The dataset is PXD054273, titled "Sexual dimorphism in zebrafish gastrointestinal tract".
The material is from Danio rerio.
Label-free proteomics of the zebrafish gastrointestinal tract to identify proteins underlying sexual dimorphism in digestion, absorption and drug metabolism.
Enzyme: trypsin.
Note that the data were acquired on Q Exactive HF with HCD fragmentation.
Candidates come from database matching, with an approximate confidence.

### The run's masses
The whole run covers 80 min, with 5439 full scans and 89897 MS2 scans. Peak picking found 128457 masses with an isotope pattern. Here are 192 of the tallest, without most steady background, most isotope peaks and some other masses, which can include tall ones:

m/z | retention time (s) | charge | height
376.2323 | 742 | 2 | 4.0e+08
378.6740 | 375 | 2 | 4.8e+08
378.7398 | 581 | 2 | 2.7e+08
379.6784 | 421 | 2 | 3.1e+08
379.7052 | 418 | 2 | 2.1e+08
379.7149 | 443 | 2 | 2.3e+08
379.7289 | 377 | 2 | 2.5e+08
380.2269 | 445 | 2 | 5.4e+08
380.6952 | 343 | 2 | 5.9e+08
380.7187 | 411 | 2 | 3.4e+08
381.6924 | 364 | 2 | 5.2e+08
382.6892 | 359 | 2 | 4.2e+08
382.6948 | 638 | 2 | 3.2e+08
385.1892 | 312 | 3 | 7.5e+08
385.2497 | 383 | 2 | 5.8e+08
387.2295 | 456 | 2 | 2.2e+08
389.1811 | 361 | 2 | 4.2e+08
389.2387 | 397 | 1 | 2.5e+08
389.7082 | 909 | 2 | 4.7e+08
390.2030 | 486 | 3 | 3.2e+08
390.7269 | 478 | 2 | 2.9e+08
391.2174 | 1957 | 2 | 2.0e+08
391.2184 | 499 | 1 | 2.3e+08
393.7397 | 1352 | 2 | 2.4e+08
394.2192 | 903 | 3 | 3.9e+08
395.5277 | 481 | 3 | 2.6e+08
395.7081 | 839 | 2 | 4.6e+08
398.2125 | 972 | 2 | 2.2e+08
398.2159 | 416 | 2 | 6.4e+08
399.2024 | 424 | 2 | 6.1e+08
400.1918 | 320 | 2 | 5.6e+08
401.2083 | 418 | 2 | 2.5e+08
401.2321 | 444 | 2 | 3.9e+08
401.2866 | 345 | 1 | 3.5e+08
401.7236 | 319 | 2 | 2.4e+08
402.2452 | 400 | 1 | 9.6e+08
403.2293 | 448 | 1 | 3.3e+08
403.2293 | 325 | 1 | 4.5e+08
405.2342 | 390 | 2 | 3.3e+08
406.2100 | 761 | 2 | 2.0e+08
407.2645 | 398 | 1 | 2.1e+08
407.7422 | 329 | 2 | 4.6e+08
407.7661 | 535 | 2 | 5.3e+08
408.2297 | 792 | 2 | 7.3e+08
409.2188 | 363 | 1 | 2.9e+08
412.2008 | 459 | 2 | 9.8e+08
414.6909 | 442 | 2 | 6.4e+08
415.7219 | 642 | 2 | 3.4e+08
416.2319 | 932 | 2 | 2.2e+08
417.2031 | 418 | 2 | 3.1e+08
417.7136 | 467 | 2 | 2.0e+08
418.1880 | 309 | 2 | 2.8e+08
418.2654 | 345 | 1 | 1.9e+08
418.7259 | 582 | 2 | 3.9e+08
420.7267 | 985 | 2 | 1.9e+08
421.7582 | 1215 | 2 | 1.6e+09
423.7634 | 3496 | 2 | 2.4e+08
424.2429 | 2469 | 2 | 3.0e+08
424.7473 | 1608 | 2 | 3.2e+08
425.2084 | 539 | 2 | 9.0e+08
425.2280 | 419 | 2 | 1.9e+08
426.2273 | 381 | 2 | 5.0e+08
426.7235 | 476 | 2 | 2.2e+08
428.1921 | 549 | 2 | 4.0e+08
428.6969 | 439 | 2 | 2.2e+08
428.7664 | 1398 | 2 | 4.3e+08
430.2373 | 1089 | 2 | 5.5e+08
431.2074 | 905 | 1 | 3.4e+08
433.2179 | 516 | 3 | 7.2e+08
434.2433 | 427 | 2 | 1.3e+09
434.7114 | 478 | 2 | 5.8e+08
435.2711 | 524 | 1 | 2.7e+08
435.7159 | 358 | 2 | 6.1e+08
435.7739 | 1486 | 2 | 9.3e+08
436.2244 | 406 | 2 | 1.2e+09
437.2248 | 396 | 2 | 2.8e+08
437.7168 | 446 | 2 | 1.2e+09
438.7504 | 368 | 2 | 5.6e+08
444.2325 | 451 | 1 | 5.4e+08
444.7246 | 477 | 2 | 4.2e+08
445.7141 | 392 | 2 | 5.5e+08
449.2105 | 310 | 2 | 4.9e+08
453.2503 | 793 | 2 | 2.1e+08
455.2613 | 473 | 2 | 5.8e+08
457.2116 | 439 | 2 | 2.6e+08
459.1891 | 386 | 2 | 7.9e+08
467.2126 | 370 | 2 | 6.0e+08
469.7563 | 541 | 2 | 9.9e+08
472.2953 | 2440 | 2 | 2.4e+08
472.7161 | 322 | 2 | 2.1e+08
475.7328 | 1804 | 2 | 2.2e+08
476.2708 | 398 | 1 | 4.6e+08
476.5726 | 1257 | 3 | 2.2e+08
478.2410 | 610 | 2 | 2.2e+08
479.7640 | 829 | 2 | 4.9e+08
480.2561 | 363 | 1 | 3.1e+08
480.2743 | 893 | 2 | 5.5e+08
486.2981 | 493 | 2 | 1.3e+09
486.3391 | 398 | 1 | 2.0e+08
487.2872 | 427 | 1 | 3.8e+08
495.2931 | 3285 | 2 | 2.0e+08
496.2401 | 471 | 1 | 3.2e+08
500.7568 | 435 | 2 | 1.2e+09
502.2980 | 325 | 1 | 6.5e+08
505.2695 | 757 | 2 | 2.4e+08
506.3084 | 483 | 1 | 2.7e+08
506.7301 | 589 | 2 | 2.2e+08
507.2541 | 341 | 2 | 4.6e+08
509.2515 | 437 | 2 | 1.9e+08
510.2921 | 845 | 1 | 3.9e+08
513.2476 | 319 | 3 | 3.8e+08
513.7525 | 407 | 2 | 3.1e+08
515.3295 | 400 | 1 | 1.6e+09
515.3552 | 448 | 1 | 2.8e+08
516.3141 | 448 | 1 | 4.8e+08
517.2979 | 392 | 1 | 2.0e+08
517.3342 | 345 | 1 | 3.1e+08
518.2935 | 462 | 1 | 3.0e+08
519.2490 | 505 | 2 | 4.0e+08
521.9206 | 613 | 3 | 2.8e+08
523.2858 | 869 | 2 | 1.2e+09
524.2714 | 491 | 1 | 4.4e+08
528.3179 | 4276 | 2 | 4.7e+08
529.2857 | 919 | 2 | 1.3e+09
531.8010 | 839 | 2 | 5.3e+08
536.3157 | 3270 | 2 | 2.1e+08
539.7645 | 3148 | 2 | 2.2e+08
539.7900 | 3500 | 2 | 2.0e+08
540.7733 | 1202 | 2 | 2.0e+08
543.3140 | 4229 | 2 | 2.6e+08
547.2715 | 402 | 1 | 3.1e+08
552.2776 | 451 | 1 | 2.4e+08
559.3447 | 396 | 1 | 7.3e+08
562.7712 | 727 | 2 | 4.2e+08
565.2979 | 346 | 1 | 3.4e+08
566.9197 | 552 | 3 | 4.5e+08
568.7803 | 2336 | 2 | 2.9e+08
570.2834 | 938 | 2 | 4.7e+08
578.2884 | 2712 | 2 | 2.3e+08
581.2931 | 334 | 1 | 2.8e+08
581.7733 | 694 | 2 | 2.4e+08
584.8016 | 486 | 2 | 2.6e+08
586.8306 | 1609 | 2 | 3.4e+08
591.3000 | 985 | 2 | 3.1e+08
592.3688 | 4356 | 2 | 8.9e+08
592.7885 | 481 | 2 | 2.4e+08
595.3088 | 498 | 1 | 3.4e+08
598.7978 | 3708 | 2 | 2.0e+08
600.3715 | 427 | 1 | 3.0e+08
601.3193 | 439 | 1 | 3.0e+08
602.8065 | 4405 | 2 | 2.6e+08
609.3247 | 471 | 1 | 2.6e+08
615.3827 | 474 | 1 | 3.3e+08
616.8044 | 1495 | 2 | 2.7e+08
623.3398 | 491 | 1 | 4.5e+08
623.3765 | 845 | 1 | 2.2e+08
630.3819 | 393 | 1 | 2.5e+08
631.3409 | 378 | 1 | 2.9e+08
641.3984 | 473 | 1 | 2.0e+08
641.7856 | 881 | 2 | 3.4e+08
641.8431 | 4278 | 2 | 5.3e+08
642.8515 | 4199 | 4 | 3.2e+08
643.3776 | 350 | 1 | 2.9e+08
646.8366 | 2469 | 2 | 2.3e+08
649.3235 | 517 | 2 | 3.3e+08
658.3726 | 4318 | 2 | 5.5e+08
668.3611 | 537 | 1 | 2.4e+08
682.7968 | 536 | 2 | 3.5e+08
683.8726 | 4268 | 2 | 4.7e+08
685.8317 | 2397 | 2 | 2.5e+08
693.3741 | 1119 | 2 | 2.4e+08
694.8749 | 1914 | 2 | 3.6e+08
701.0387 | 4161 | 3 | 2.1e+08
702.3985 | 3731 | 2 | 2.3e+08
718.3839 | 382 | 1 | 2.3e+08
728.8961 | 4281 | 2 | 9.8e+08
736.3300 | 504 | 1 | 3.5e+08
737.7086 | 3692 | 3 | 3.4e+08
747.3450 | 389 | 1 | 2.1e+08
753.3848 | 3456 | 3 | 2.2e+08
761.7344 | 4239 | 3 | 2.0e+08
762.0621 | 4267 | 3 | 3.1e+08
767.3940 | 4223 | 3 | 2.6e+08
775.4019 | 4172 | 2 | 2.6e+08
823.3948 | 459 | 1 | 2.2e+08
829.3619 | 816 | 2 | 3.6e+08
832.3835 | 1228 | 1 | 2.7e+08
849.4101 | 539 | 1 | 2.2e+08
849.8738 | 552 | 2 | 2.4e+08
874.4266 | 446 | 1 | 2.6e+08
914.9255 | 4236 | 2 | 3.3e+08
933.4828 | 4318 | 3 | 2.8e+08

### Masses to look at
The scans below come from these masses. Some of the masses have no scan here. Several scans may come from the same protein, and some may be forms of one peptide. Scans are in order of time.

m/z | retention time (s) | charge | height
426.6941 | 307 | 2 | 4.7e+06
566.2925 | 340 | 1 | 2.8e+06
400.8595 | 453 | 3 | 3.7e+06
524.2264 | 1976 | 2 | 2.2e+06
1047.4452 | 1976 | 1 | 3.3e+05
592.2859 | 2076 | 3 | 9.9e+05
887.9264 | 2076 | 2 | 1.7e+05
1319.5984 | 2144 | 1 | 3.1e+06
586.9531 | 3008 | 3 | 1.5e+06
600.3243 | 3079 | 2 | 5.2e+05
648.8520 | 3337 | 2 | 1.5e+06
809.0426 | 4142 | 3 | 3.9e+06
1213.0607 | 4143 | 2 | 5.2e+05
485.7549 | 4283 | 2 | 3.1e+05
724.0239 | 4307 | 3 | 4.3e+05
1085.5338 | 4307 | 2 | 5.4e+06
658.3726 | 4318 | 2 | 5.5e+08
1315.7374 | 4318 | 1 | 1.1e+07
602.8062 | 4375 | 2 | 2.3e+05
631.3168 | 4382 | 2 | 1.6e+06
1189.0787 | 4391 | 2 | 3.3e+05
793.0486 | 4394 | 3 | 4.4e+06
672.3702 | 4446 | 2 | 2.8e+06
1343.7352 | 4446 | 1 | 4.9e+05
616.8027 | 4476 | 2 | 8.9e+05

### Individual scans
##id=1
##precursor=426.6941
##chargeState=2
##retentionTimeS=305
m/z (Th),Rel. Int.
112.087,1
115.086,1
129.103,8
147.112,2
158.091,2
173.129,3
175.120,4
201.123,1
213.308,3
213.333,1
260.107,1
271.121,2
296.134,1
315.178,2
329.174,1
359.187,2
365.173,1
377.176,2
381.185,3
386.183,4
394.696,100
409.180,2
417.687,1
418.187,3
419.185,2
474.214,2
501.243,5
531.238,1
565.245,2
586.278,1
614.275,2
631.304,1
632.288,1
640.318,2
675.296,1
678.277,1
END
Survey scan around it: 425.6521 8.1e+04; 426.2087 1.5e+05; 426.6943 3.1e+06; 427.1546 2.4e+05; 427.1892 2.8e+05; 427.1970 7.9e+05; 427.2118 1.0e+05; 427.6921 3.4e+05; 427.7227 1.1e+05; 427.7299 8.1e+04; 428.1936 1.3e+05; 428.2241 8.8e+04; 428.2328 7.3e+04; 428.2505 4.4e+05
Assignments:
ion	m/z
R-NH3 immonium	112.087
y1-NH3	158.091
y1	175.120
b2-NH3	271.121
y3-CH4SO	315.178
p-CH4SO²⁺	394.696
p-H2O²⁺	417.687
p-NH3²⁺	418.187
b4	474.214
y5-CH4SO	501.243
b5	531.238
y5	565.245
b6-CH4SO	614.275
b6	678.277
Shortlist:
- MRGEGM(+15.99)R (prob. 80%)
Source protein: Sucrase-isomaltase, intestinal (si, A0AC58HWA7), if the peptide is right

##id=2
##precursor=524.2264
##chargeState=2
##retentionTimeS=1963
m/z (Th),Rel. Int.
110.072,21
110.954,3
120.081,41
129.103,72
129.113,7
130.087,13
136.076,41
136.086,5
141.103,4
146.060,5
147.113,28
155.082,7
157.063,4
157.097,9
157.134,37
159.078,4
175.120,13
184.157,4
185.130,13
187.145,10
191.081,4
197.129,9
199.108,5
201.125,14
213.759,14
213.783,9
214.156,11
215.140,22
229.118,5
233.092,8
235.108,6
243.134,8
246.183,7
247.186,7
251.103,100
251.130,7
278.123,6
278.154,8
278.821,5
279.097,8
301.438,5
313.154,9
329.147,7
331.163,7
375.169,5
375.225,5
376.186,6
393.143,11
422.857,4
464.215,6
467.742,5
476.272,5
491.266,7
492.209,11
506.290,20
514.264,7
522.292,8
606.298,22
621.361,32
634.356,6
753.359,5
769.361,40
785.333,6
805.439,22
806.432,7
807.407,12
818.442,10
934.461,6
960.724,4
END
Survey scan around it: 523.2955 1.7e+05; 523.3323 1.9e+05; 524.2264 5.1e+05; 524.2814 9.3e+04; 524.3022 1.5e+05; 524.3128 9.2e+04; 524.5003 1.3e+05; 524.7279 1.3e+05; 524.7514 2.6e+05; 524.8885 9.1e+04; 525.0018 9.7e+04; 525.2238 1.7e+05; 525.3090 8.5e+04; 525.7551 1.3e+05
Assignments:
ion	m/z
y1-H2O	129.103
y1-NH3	130.087
Y immonium	136.076
y1	147.113
a2	251.103
y2	278.154
b2	279.097
int. DNV	329.147
int. YDN	393.143
y4	491.266
int. YDNV	492.209
y5	606.298
y6	769.361
Shortlist:
- DYYDNVMK (prob. 98%)
Source protein: Sucrase-isomaltase, intestinal (si, A0AC58HWA7)

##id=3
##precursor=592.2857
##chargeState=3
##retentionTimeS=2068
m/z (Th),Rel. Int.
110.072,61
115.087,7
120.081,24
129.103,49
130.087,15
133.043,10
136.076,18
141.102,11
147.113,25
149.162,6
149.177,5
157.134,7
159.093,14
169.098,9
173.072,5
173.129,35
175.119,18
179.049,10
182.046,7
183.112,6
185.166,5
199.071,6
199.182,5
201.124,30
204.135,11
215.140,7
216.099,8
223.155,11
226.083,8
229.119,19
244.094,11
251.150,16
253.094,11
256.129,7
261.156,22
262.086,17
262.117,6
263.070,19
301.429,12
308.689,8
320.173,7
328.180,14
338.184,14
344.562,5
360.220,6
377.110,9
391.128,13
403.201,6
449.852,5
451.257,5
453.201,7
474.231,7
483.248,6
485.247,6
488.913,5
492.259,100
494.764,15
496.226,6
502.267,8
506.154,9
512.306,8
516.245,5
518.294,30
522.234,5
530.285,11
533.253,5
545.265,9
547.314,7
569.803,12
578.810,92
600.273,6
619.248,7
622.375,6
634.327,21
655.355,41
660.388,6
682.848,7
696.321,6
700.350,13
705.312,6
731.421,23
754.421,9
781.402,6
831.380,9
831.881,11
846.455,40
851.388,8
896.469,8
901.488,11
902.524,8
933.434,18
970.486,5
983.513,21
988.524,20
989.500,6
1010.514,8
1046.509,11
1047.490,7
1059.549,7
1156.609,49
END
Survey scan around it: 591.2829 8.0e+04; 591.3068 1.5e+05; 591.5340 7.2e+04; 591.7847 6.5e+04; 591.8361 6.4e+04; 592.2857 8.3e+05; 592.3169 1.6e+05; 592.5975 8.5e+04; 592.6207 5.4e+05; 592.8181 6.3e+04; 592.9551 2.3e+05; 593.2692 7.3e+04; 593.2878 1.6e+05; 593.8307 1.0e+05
Assignments:
ion	m/z
H immonium	110.072
F immonium	120.081
y1-H2O	129.103
y1-NH3	130.087
int. PA-CO	141.102
y1	147.113
int. PA	169.098
a2	201.124
y2	204.135
int. NE-CO	216.099
int. NE-H2O	226.083
b2	229.119
int. NE	244.094
int. PAS	256.129
y3	261.156
int. M(+15.99)N	262.086
int. DM(+15.99)	263.070
y7²⁺	328.180
y4	360.220
int. DM(+15.99)N	377.110
int. M(+15.99)NE	391.128
int. PASF	403.201
y10²⁺	494.764
int. PASFV	502.267
int. DM(+15.99)NE	506.154
y15³⁺	516.245
y6	518.294
y11²⁺	530.285
y12-H2O²⁺	569.803
y12²⁺	578.810
b5	619.248
y13-H2O²⁺	634.327
y7	655.355
y14²⁺	700.350
y8	754.421
y16²⁺	831.380
y16²⁺+i	831.881
y9	901.488
y10	988.524
y11	1059.549
y12	1156.609
Shortlist:
- IDM(+15.99)NEPASFVHGTVGGK (prob. 99%)
Source protein: Sucrase-isomaltase, intestinal (si, A0AC58HWA7)

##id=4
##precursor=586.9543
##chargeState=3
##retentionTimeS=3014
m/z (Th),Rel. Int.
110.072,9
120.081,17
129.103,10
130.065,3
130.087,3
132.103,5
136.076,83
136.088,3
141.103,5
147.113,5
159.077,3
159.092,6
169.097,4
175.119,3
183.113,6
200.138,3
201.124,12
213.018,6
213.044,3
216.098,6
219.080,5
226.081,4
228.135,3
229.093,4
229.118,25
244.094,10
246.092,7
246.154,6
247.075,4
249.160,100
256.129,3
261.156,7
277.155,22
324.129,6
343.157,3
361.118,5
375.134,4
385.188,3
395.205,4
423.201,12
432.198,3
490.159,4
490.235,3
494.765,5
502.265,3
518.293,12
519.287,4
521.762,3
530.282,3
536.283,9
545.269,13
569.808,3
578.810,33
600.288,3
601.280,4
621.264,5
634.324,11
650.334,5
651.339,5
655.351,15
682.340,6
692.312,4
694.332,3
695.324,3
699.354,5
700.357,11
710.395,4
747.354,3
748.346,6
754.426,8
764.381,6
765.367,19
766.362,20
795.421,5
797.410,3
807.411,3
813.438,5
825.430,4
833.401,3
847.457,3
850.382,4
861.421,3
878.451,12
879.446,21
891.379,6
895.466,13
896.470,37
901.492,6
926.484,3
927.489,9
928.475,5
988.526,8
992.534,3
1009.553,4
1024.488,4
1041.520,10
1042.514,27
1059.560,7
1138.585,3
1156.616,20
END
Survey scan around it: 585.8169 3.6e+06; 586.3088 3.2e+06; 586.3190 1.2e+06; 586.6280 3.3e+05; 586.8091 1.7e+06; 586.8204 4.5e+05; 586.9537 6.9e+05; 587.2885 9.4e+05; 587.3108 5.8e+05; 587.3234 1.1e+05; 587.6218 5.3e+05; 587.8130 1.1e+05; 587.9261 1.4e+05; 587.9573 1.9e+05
Against scan 3, this peptide measures about 15.99 Da lighter. The peaks in common include that scan's y9, y10, y10²⁺, y11, y11²⁺, y12, y12²⁺ and y14²⁺.
Assignments:
ion	m/z
H immonium	110.072
F immonium	120.081
y1-H2O	129.103
y1-NH3	130.087
y1	147.113
a2	201.124
b2	229.118
int. PAS	256.129
y3	261.156
int. DMN	361.118
int. MNE	375.134
int. VHGT	395.205
int. DMNE	490.159
y10²⁺	494.765
int. PASFV	502.265
y6	518.293
y11-NH3²⁺	521.762
y11²⁺	530.282
y12-H2O²⁺	569.808
y12²⁺	578.810
y13-H2O²⁺	634.324
y7	655.351
y14²⁺	700.357
y8	754.426
y9	901.492
y10	988.526
y11	1059.560
y12-H2O	1138.585
y12	1156.616
Shortlist:
- IDMNEPASFVHGTVGGK (prob. 99%)
Source protein: Sucrase-isomaltase, intestinal (si, A0AC58HWA7)

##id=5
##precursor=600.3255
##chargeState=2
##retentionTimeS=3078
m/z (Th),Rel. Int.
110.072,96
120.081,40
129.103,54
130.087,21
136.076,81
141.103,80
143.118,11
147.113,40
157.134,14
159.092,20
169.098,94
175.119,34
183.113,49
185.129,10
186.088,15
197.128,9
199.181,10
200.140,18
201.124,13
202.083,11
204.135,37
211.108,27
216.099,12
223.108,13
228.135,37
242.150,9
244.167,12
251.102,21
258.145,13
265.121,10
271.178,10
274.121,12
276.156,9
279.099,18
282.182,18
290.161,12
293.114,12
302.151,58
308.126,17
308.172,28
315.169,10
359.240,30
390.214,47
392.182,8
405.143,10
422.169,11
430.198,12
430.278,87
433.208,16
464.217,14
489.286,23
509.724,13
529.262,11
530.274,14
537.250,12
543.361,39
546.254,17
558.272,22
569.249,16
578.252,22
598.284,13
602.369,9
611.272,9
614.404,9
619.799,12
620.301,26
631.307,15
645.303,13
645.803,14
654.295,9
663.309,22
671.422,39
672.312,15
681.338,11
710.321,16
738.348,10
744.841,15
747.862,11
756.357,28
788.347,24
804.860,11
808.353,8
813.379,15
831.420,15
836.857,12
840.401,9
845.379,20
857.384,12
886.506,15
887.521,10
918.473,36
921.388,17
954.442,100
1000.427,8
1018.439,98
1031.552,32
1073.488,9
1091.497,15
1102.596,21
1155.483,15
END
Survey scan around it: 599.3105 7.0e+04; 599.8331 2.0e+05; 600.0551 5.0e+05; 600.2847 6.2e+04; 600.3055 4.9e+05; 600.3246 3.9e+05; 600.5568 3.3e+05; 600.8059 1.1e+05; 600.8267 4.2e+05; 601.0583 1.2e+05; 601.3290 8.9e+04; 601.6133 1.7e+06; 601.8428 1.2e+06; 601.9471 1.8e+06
Assignments:
ion	m/z
y1-H2O	129.103
y1-NH3	130.087
a2	141.103
y1	147.113
W immonium	159.092
b2	169.098
y2	204.135
b3	282.182
int. LSN	315.169
y3	390.214
y4	489.286
b6	598.284
y5	602.369
y8	918.473
y9	1031.552
y10	1102.596
Shortlist:
- PALSNDIVWGK (prob. 99%)
Source protein: Sucrase-isomaltase, intestinal (si, A0AC58HWA7)

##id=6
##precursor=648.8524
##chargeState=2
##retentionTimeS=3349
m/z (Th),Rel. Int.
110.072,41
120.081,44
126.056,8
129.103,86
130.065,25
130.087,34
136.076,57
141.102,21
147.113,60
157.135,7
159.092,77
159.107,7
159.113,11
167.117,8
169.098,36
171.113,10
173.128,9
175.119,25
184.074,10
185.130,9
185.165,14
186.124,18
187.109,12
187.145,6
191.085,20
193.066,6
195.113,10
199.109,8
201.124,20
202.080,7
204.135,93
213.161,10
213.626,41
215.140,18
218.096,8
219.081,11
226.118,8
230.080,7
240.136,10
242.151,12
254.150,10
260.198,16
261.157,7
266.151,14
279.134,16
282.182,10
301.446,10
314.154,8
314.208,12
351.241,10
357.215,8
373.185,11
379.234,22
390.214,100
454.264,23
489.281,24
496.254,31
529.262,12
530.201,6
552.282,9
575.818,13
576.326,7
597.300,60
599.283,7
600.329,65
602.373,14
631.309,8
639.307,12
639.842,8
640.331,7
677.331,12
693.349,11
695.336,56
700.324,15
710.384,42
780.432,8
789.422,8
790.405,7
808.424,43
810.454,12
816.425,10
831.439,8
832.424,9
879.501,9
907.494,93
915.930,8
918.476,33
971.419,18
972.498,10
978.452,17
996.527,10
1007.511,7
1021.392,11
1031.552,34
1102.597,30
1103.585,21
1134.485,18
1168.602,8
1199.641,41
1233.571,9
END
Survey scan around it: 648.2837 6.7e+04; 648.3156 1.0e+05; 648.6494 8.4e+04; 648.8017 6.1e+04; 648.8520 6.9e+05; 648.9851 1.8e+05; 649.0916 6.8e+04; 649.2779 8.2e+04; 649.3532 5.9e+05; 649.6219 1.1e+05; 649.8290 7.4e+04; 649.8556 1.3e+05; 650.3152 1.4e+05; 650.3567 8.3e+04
Against scan 5, the neutral mass is about 97.05 Da heavier. Recurring here: that scan's y1, y2, y3, y4, y5, y8, y9 and y10. Shifted by that mass: that scan's b2 to 266.151 (b3 here), b3 to 379.234 (b4 here), b6 to 695.336 (b7 here).
Assignments:
ion	m/z
y1-H2O	129.103
y1-NH3	130.087
int. PA-CO	141.102
y1	147.113
int. AL-CO	157.135
W immonium	159.092
a2	167.117
int. PA	169.098
int. LS-CO	173.128
int. AL	185.130
int. IV-CO	185.165
y2-H2O	186.124
y2-NH3	187.109
b2	195.113
int. LS	201.124
y2	204.135
int. IV	213.161
int. ND	230.080
b3	266.151
int. PAL	282.182
a4	351.241
y3-NH3	373.185
b4	379.234
y3	390.214
y4	489.281
y11²⁺	600.329
y5	602.373
p-H2O²⁺	639.842
p-NH3²⁺	640.331
b7-H2O	677.331
b7	695.336
a8	780.432
b8-H2O	790.405
b8	808.424
y7	831.439
a9	879.501
b9	907.494
y8	918.476
y9	1031.552
y10	1102.597
y11	1199.641
Shortlist:
- PPALSNDIVWGK (prob. 99%)
Source protein: Sucrase-isomaltase, intestinal (si, A0AC58HWA7)

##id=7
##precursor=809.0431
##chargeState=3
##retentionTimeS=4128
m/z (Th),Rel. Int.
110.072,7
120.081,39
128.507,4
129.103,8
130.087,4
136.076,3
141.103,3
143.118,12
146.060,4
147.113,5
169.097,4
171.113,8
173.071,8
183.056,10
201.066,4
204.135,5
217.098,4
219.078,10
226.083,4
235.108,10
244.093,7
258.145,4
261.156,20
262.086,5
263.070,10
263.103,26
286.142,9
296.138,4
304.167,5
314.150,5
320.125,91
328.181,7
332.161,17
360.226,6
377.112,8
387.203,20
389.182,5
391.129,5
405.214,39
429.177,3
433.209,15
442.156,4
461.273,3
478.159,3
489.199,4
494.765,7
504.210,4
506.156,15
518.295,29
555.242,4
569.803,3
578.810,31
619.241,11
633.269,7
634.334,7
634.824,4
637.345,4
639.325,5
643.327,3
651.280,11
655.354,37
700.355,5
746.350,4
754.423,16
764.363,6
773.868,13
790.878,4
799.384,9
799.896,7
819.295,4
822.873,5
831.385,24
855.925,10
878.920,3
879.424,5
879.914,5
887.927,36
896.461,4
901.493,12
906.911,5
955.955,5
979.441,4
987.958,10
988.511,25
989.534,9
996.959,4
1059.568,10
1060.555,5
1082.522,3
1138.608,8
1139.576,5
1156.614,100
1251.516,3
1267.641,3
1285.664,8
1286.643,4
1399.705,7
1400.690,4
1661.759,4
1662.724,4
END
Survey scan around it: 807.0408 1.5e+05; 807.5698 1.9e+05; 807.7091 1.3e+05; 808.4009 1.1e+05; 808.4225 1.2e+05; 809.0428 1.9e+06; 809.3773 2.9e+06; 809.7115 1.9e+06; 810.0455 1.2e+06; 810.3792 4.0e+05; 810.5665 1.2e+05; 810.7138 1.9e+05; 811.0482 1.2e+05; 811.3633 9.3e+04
Against scan 3, the neutral mass is about 650.27 Da heavier. Shared peaks include scan 3's y8, y9, y10²⁺, y11, y12, y12²⁺, y14²⁺ and y16²⁺.
Assignments:
ion	m/z
H immonium	110.072
F immonium	120.081
y1-H2O	129.103
y1-NH3	130.087
int. PA-CO	141.103
int. GL-CO	143.118
y1	147.113
int. PA	169.097
int. GL	171.113
y2	204.135
int. NE-H2O	226.083
a2	235.108
int. NE	244.093
int. GTV	258.145
y3	261.156
int. M(+15.99)N	262.086
int. DM(+15.99)	263.070
b2	263.103
int. DGL	286.142
int. HGT	296.138
int. LW(+31.99)-CO	304.167
b3	320.125
y7²⁺	328.181
int. LW(+31.99)	332.161
y4	360.226
int. DM(+15.99)N	377.112
int. GLW(+31.99)	389.182
int. M(+15.99)NE	391.129
a4	405.214
b4	433.209
y5	461.273
y10²⁺	494.765
int. DGLW(+31.99)	504.210
int. DM(+15.99)NE	506.156
y6	518.295
y12-H2O²⁺	569.803
y12²⁺	578.810
b5-H2O	633.269
y13-NH3²⁺	634.824
y7-H2O	637.345
int. PASFVH	639.325
y13²⁺	643.327
b5	651.280
y7	655.354
y14²⁺	700.355
b6-H2O	746.350
y8	754.423
b6	764.363
y15²⁺	773.868
y16-CH4SO²⁺	799.384
y16-NH3²⁺	822.873
y16²⁺	831.385
y17-CH4SO²⁺	855.925
y17-H2O²⁺	878.920
y17-H2O²⁺+i	879.424
y17²⁺	887.927
y9	901.493
y18-H2O²⁺	987.958
y18²⁺	996.959
y11	1059.568
y12-H2O	1138.608
y12	1156.614
y13-H2O	1267.641
y13	1285.664
y14	1399.705
y16	1661.759
Shortlist:
- FDGLW(+31.99)IDM(+15.99)NEPASFVHGTVGGK (prob. 90%)
Source protein: Sucrase-isomaltase, intestinal (si, A0AC58HWA7)

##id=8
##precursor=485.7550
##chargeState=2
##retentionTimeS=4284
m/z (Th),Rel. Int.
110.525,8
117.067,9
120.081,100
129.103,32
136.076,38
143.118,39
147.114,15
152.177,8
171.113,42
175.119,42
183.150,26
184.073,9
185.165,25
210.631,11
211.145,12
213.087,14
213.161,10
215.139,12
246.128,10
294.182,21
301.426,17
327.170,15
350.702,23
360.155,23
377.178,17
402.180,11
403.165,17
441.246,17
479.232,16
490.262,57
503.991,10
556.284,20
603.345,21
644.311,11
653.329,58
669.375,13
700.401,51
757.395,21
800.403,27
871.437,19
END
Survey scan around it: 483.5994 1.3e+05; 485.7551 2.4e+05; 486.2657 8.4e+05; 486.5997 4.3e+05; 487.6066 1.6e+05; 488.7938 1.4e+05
Assignments:
ion	m/z
F immonium	120.081
y1-H2O	129.103
a2	143.118
y1	147.114
b2	171.113
y2	294.182
y5²⁺	327.170
int. FPD	360.155
y3	441.246
y4	556.284
y5	653.329
y6	800.403
y7	871.437
Shortlist:
- VAFPDFFK (prob. 99%)
Source protein: Sucrase-isomaltase, intestinal (si, A0AC58HWA7)

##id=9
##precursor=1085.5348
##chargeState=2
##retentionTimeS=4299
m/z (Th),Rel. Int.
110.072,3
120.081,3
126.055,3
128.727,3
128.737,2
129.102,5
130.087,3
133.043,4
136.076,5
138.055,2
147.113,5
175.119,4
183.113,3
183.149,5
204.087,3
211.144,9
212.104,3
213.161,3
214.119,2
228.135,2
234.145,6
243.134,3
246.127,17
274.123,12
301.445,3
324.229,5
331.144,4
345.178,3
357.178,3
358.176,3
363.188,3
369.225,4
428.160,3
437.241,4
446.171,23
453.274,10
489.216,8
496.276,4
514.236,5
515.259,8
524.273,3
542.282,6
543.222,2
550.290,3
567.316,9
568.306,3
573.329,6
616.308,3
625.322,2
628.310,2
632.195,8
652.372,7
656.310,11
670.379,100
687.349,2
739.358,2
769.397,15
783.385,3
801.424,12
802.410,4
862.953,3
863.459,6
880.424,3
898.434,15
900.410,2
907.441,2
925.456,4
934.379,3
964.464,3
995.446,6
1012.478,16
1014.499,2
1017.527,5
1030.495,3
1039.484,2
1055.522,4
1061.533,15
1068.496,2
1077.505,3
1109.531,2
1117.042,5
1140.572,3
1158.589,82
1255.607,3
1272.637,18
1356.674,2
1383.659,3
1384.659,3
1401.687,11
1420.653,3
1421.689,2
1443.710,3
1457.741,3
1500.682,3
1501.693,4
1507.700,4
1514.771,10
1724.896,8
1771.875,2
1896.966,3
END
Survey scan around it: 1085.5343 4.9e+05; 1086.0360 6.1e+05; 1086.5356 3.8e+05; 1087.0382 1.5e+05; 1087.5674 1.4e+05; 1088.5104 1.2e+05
Assignments:
ion	m/z
y1-H2O	129.102
y1-NH3	130.087
a1	133.043
Y immonium	136.076
y1	147.113
int. PL-CO	183.149
int. PL	211.144
int. NP	212.104
y2	234.145
int. LE	243.134
a2	246.127
b2	274.123
int. PLL	324.229
b3	331.144
y3-H2O	345.178
int. LEN	357.178
int. PPY	358.176
y3	363.188
b4-H2O	428.160
int. PPLE	437.241
b4	446.171
int. PLLE	453.274
int. PPYM	489.216
int. PPLES	524.273
b5	543.222
int. PLLEN	567.316
y5	573.329
y11-NH3²⁺	628.310
y6-H2O	652.372
b6	656.310
y6	670.379
b7	769.397
y7	801.424
y15²⁺	862.953
y15²⁺+i	863.459
b8-H2O	880.424
b8	898.434
b9-NH3	995.446
b9	1012.478
y9	1061.533
b10	1109.531
y10-H2O	1140.572
y10	1158.589
y11-NH3	1255.607
y11	1272.637
y12-H2O	1383.659
y12-NH3	1384.659
y12	1401.687
b13	1500.682
b13+i	1501.693
y13	1514.771
y15	1724.896
Shortlist:
- C(+57.02)LGDPLLENPPYMPPLESK (prob. 99%)
Source protein: Sucrase-isomaltase, intestinal (si, A0AC58HWA7)

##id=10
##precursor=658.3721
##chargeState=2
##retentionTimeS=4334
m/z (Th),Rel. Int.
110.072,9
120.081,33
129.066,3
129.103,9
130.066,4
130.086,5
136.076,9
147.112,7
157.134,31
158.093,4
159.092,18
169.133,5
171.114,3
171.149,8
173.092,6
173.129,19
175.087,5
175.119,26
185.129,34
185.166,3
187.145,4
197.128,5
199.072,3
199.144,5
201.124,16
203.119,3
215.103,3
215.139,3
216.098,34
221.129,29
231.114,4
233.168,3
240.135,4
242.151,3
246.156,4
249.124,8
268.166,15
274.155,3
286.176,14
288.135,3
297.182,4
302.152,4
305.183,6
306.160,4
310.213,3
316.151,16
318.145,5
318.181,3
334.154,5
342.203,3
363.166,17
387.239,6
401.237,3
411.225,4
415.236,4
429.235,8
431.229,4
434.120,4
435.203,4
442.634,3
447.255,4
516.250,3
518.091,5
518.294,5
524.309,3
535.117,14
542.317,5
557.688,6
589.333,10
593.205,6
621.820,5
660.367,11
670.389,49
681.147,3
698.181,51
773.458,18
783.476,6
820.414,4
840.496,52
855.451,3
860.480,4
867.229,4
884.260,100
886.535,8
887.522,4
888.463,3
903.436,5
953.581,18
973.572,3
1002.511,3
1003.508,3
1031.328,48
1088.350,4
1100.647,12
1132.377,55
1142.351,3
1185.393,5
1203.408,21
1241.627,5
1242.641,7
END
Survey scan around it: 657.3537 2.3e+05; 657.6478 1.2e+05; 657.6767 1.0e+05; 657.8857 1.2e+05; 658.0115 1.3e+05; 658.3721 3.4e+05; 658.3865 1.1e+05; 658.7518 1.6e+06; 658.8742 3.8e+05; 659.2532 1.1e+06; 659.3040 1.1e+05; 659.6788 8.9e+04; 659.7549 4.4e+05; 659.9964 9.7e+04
Assignments:
ion	m/z
F immonium	120.081
y1-NH3	158.093
y1	175.119
b2-NH3	199.072
b2	216.098
int. GLP	268.166
int. FLG	318.181
b3	363.166
b5-NH3	516.250
y10-NH3²⁺	542.317
y6	670.389
y7	783.476
y8	840.496
y9	953.581
y10	1100.647
Shortlist:
- TNFLGLPALVDR (prob. 99%)
Source protein: Sucrase-isomaltase, intestinal (si, A0AC58HWA7)

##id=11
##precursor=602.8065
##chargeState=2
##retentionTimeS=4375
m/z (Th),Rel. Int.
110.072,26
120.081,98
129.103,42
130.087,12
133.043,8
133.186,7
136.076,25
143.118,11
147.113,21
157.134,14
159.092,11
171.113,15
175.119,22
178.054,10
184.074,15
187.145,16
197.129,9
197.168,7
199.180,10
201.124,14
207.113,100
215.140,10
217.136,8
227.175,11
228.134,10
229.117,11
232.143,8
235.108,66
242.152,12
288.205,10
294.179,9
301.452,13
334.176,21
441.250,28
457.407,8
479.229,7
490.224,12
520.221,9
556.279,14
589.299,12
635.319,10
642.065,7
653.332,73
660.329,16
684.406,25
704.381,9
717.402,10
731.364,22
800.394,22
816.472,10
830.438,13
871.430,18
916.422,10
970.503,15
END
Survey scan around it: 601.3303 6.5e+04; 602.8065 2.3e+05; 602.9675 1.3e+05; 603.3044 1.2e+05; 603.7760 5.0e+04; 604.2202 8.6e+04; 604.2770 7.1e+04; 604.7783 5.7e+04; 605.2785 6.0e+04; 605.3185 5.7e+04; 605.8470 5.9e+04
Compared with scan 8, the neutral mass is about 234.10 Da heavier. The peaks in common include scan 8's y1, y2, y3, y4, y5, y6 and y7.
Assignments:
ion	m/z
F immonium	120.081
y1-H2O	129.103
y1-NH3	130.087
int. VA-CO	143.118
y1	147.113
int. VA	171.113
a2	207.113
b2	235.108
y2	294.179
b3	334.176
y3	441.250
y4	556.279
y5-H2O	635.319
y5	653.332
y6	800.394
y7	871.430
y8	970.503
Shortlist:
- SFVAFPDFFK (prob. 99%)
Source protein: Sucrase-isomaltase, intestinal (si, A0AC58HWA7)

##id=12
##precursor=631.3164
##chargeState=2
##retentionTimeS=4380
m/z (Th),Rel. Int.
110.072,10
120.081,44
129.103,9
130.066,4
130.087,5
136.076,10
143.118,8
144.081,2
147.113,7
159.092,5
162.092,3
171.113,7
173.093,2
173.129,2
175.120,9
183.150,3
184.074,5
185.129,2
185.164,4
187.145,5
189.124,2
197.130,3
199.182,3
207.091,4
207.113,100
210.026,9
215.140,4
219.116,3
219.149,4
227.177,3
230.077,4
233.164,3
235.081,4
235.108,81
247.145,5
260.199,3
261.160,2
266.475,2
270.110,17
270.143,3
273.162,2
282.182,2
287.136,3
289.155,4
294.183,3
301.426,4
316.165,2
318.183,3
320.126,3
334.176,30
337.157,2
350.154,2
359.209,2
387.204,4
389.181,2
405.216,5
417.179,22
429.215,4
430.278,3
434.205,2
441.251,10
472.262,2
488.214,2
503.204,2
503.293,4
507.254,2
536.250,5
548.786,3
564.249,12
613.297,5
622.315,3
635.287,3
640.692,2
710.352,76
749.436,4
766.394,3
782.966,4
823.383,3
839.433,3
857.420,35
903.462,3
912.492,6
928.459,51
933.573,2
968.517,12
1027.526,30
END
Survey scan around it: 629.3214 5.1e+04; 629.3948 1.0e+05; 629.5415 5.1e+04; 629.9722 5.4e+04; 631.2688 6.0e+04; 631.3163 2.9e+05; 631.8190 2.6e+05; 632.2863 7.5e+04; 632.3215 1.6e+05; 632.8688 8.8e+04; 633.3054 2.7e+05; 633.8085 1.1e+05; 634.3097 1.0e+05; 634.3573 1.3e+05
Relative to scan 11, the neutral mass is about 57.02 Da heavier. Shared peaks include scan 11's b2, b3, y1, y2 and y3. Moved by the same mass: scan 11's y4 to 613.297, y5 to 710.352, y6 to 857.420, y7 to 928.459, y8 to 1027.526.
Assignments:
ion	m/z
F immonium	120.081
y1-H2O	129.103
y1-NH3	130.087
int. VA-CO	143.118
y1	147.113
int. VA	171.113
a2	207.113
int. AF	219.116
int. FV-CO	219.149
b2	235.108
int. FV	247.145
int. PD(+57.02)	270.110
y2	294.183
b3-H2O	316.165
int. FVA	318.183
int. D(+57.02)F	320.126
b3	334.176
b4-H2O	387.204
b4	405.216
int. FPD(+57.02)	417.179
y6²⁺	429.215
y3	441.251
int. AFPD(+57.02)	488.214
int. FPD(+57.02)F	564.249
y4	613.297
p-H2O²⁺	622.315
y5	710.352
y6	857.420
y7	928.459
y8	1027.526
Shortlist:
- SFVAFPD(+57.02)FFK (prob. 90%)
Source protein: Sucrase-isomaltase, intestinal (si, A0AC58HWA7)

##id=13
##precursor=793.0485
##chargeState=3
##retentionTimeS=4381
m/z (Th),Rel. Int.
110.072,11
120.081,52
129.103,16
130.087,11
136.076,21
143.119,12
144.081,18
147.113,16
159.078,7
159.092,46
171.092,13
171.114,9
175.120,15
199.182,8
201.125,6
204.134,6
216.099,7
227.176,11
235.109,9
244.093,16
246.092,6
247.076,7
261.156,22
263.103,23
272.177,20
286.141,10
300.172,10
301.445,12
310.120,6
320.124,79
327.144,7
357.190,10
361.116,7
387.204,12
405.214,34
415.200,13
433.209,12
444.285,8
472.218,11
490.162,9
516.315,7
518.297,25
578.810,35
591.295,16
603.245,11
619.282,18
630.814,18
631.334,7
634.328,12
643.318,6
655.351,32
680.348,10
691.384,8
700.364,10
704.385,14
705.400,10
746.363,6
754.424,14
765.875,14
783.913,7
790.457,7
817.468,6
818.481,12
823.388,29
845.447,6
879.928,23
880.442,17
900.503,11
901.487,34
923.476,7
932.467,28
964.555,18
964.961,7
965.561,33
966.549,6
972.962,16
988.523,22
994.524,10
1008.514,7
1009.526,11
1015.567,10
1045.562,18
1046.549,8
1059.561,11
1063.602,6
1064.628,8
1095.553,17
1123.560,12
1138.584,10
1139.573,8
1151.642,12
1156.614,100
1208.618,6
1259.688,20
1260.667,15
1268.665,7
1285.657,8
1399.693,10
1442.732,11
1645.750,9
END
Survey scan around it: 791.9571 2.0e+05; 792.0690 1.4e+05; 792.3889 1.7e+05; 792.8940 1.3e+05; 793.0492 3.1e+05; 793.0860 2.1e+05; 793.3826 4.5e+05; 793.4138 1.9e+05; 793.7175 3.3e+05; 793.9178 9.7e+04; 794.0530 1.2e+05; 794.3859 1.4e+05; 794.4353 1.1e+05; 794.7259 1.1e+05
Against scan 4, the neutral mass is about 618.28 Da heavier. Recurring here: scan 4's y6, y7, y8, y9, y10, y11, y12 and y12²⁺.
Assignments:
ion	m/z
H immonium	110.072
F immonium	120.081
y1-H2O	129.103
y1-NH3	130.087
int. GL-CO	143.119
y1	147.113
int. AS	159.078
W immonium	159.092
int. GL	171.114
int. TV	201.125
y2	204.134
int. NE-CO	216.099
a2	235.109
int. NE	244.093
int. MN	246.092
int. DM	247.076
y3	261.156
b2	263.103
int. LW-CO	272.177
int. DGL	286.141
int. LW	300.172
b3	320.124
int. GLW	357.190
int. DMN	361.116
a4	405.214
b4-H2O	415.200
b4	433.209
int. DGLW	472.218
int. DMNE	490.162
y6	518.297
y12²⁺	578.810
a5	591.295
b5	619.282
y13-H2O²⁺	634.328
y7	655.351
y8	754.424
y15²⁺	765.875
y16²⁺	823.388
y17²⁺	879.928
y9	901.487
y18²⁺	972.962
y10	988.523
y11	1059.561
y12-NH3	1139.573
y12	1156.614
y13	1285.657
y14	1399.693
y16	1645.750
Shortlist:
- FDGLWIDMNEPASFVHGTVGGK (prob. 99%)
Source protein: Sucrase-isomaltase, intestinal (si, A0AC58HWA7)

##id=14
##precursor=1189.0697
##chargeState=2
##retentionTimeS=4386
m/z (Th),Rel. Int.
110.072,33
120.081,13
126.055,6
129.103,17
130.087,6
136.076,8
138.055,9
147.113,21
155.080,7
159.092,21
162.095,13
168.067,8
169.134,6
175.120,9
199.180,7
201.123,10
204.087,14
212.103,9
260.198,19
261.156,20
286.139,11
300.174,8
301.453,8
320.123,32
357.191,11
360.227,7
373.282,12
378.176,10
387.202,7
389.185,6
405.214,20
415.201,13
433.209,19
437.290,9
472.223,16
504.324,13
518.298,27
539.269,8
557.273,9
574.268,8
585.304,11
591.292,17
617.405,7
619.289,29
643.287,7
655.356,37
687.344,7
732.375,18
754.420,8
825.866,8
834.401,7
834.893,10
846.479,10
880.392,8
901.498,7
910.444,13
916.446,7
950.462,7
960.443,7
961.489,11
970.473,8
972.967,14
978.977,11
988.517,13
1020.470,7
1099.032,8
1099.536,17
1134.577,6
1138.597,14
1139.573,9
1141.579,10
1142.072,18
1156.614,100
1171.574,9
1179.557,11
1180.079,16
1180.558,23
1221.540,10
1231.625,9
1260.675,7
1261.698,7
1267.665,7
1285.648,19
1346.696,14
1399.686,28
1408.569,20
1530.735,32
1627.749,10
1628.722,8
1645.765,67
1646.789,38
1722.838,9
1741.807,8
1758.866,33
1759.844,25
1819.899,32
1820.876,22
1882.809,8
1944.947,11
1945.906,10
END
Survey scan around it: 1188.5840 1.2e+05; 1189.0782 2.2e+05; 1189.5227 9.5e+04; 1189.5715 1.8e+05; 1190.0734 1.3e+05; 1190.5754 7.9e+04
Same neutral mass as scan 13, at another charge and at about the same time. Recurring here: scan 13's y8, y9, y10, y12, y13, y14, y16 and y18²⁺.
Assignments:
ion	m/z
H immonium	110.072
F immonium	120.081
y1-H2O	129.103
y1-NH3	130.087
y1	147.113
W immonium	159.092
int. TV	201.123
y3	261.156
int. DGL	286.139
int. LW	300.174
b3	320.123
int. GLW	357.191
y4	360.227
a4	405.214
b4-H2O	415.201
b4	433.209
int. DGLW	472.223
y6	518.298
a5	591.292
b5	619.289
y7	655.356
b6	732.375
y8	754.420
y9	901.498
b8-H2O	960.443
y18²⁺	972.967
y10	988.517
y12-H2O	1138.597
y12-NH3	1139.573
y12	1156.614
p-H2O²⁺	1180.079
p-NH3²⁺	1180.558
b10	1221.540
y13-H2O	1267.665
y13	1285.648
y14	1399.686
y15	1530.735
y16-H2O	1627.749
y16-NH3	1628.722
y16	1645.765
y17-NH3	1741.807
y17	1758.866
y18	1944.947
Shortlist:
- FDGLWIDMNEPASFVHGTVGGK (prob. 99%)
Source protein: Sucrase-isomaltase, intestinal (si, A0AC58HWA7)

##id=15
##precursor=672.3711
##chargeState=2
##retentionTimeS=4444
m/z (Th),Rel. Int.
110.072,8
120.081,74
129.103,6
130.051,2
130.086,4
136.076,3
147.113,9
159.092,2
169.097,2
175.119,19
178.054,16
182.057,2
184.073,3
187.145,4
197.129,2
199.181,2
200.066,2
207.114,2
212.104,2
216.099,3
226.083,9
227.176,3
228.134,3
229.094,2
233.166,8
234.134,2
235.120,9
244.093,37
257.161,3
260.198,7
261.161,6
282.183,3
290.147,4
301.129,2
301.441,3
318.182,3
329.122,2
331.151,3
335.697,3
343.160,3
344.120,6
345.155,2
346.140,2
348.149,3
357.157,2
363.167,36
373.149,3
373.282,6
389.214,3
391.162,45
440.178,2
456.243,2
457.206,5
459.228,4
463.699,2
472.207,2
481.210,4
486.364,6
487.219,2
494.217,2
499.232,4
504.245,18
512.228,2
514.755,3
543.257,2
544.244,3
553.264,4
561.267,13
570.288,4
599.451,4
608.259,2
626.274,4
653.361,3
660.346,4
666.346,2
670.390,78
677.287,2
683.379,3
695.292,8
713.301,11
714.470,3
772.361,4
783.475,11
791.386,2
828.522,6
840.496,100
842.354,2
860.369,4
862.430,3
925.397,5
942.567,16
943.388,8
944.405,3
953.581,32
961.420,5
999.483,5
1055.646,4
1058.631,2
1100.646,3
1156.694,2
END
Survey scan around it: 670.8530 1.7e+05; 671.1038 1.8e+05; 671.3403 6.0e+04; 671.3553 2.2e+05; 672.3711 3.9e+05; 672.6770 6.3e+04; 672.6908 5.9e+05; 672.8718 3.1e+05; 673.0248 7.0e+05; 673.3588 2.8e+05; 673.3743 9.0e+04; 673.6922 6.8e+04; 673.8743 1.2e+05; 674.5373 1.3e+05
Relative to scan 10, the neutral mass is about 28.00 Da heavier. Shared peaks include that scan's y1, y6, y7, y8, y9 and y10. Moved by the same mass: that scan's b2 to 244.093, b3 to 391.162.
Assignments:
ion	m/z
F immonium	120.081
b1	130.051
int. PA	169.097
y1	175.119
a2	216.099
b2-H2O	226.083
int. FL-CO	233.166
b2	244.093
int. FL	261.161
int. LPA	282.183
y2	290.147
int. FLG	318.182
y6²⁺	335.697
a3	363.167
b3-H2O	373.149
y3	389.214
b3	391.162
b4-NH3	487.219
b4	504.245
b5-H2O	543.257
b5-NH3	544.244
b5	561.267
y6-NH3	653.361
y6	670.390
y7	783.475
y8	840.496
y9	953.581
y10	1100.646
Shortlist:
- (+27.99)-TNFLGLPALVDR (prob. 85%)
Source protein: Sucrase-isomaltase, intestinal (si, A0AC58HWA7)

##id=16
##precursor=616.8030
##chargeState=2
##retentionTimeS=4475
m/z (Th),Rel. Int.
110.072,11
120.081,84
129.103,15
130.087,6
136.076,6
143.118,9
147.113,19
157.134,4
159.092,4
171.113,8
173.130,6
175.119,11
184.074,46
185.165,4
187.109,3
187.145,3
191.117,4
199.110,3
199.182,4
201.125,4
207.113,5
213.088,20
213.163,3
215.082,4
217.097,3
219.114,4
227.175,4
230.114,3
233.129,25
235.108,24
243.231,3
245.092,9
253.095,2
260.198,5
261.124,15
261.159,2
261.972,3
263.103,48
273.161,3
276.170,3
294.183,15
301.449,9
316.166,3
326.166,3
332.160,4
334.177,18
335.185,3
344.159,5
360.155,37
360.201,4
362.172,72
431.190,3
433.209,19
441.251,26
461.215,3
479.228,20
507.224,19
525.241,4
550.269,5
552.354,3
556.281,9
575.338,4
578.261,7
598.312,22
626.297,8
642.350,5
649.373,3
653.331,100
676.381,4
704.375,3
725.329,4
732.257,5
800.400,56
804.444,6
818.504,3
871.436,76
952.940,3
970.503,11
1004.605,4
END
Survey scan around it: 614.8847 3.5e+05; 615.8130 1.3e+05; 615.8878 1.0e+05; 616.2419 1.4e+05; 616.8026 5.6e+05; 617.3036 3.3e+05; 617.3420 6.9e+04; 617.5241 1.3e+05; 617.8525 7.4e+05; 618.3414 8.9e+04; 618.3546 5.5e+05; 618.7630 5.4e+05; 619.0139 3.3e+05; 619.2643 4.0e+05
Compared with scan 11, this peptide measures about 27.99 Da heavier. The peaks in common include scan 11's y1, y2, y3, y4, y5, y6, y7 and y8. Moved by the same mass: scan 11's b2 to 263.103, b3 to 362.172.
Assignments:
ion	m/z
F immonium	120.081
y1-H2O	129.103
y1-NH3	130.087
int. VA-CO	143.118
y1	147.113
int. VA	171.113
int. AF-CO	191.117
int. PD	213.088
int. AF	219.114
a2	235.108
b2-H2O	245.092
b2	263.103
y2-H2O	276.170
y2	294.183
int. AFP	316.166
a3	334.177
b3-H2O	344.159
int. FPD	360.155
b3	362.172
int. AFPD	431.190
b4	433.209
y3	441.251
int. FPDF	507.224
y4	556.281
y5	653.331
y6	800.400
y7	871.436
y8	970.503
Shortlist:
- (+27.99)-SFVAFPDFFK (prob. 75%)
- S(+27.99)FVAFPDFFK (prob. 10%)
Source protein: Sucrase-isomaltase, intestinal (si, A0AC58HWA7)

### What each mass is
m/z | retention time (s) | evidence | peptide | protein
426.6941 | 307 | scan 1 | MRGEGM(+15.99)R (uncertain) | Sucrase-isomaltase, intestinal (A0AC58HWA7), if the peptide is right
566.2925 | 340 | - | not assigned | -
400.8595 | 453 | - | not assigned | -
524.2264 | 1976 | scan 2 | DYYDNVMK | Sucrase-isomaltase, intestinal (A0AC58HWA7)
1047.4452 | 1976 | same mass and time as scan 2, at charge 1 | DYYDNVMK | Sucrase-isomaltase, intestinal (A0AC58HWA7)
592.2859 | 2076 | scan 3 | IDM(+15.99)NEPASFVHGTVGGK | Sucrase-isomaltase, intestinal (A0AC58HWA7)
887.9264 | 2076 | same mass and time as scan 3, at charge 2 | IDM(+15.99)NEPASFVHGTVGGK | Sucrase-isomaltase, intestinal (A0AC58HWA7)
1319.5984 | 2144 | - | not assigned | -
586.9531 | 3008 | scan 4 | IDMNEPASFVHGTVGGK | Sucrase-isomaltase, intestinal (A0AC58HWA7)
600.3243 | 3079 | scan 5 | PALSNDIVWGK | Sucrase-isomaltase, intestinal (A0AC58HWA7)
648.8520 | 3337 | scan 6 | PPALSNDIVWGK | Sucrase-isomaltase, intestinal (A0AC58HWA7)
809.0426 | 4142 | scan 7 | FDGLW(+31.99)IDM(+15.99)NEPASFVHGTVGGK | Sucrase-isomaltase, intestinal (A0AC58HWA7)
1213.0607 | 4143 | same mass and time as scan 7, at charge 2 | FDGLW(+31.99)IDM(+15.99)NEPASFVHGTVGGK | Sucrase-isomaltase, intestinal (A0AC58HWA7)
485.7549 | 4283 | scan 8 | VAFPDFFK | Sucrase-isomaltase, intestinal (A0AC58HWA7)
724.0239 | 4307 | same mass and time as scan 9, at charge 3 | C(+57.02)LGDPLLENPPYMPPLESK | Sucrase-isomaltase, intestinal (A0AC58HWA7)
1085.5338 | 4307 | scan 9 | C(+57.02)LGDPLLENPPYMPPLESK | Sucrase-isomaltase, intestinal (A0AC58HWA7)
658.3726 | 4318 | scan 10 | TNFLGLPALVDR | Sucrase-isomaltase, intestinal (A0AC58HWA7)
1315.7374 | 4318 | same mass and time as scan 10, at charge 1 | TNFLGLPALVDR | Sucrase-isomaltase, intestinal (A0AC58HWA7)
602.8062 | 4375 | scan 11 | SFVAFPDFFK | Sucrase-isomaltase, intestinal (A0AC58HWA7)
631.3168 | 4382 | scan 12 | SFVAFPD(+57.02)FFK | Sucrase-isomaltase, intestinal (A0AC58HWA7)
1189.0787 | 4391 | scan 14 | FDGLWIDMNEPASFVHGTVGGK | Sucrase-isomaltase, intestinal (A0AC58HWA7)
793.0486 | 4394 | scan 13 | FDGLWIDMNEPASFVHGTVGGK | Sucrase-isomaltase, intestinal (A0AC58HWA7)
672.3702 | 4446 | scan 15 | (+27.99)-TNFLGLPALVDR | Sucrase-isomaltase, intestinal (A0AC58HWA7)
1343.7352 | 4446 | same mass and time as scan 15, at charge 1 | (+27.99)-TNFLGLPALVDR | Sucrase-isomaltase, intestinal (A0AC58HWA7)
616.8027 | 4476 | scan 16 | (+27.99)-SFVAFPDFFK (site uncertain) | Sucrase-isomaltase, intestinal (A0AC58HWA7)

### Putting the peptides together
- Scans 2, 3, 4, 5, 6, 7, 8, 9, 10, 11, 12, 13, 14, 15 and 16: 9 peptides of Sucrase-isomaltase, intestinal (si, A0AC58HWA7). These scans cover residues 1252-1263, 1304-1315, 1340-1349 and 1362-1410 of its 1809 residues. Scan 1 may belong here too.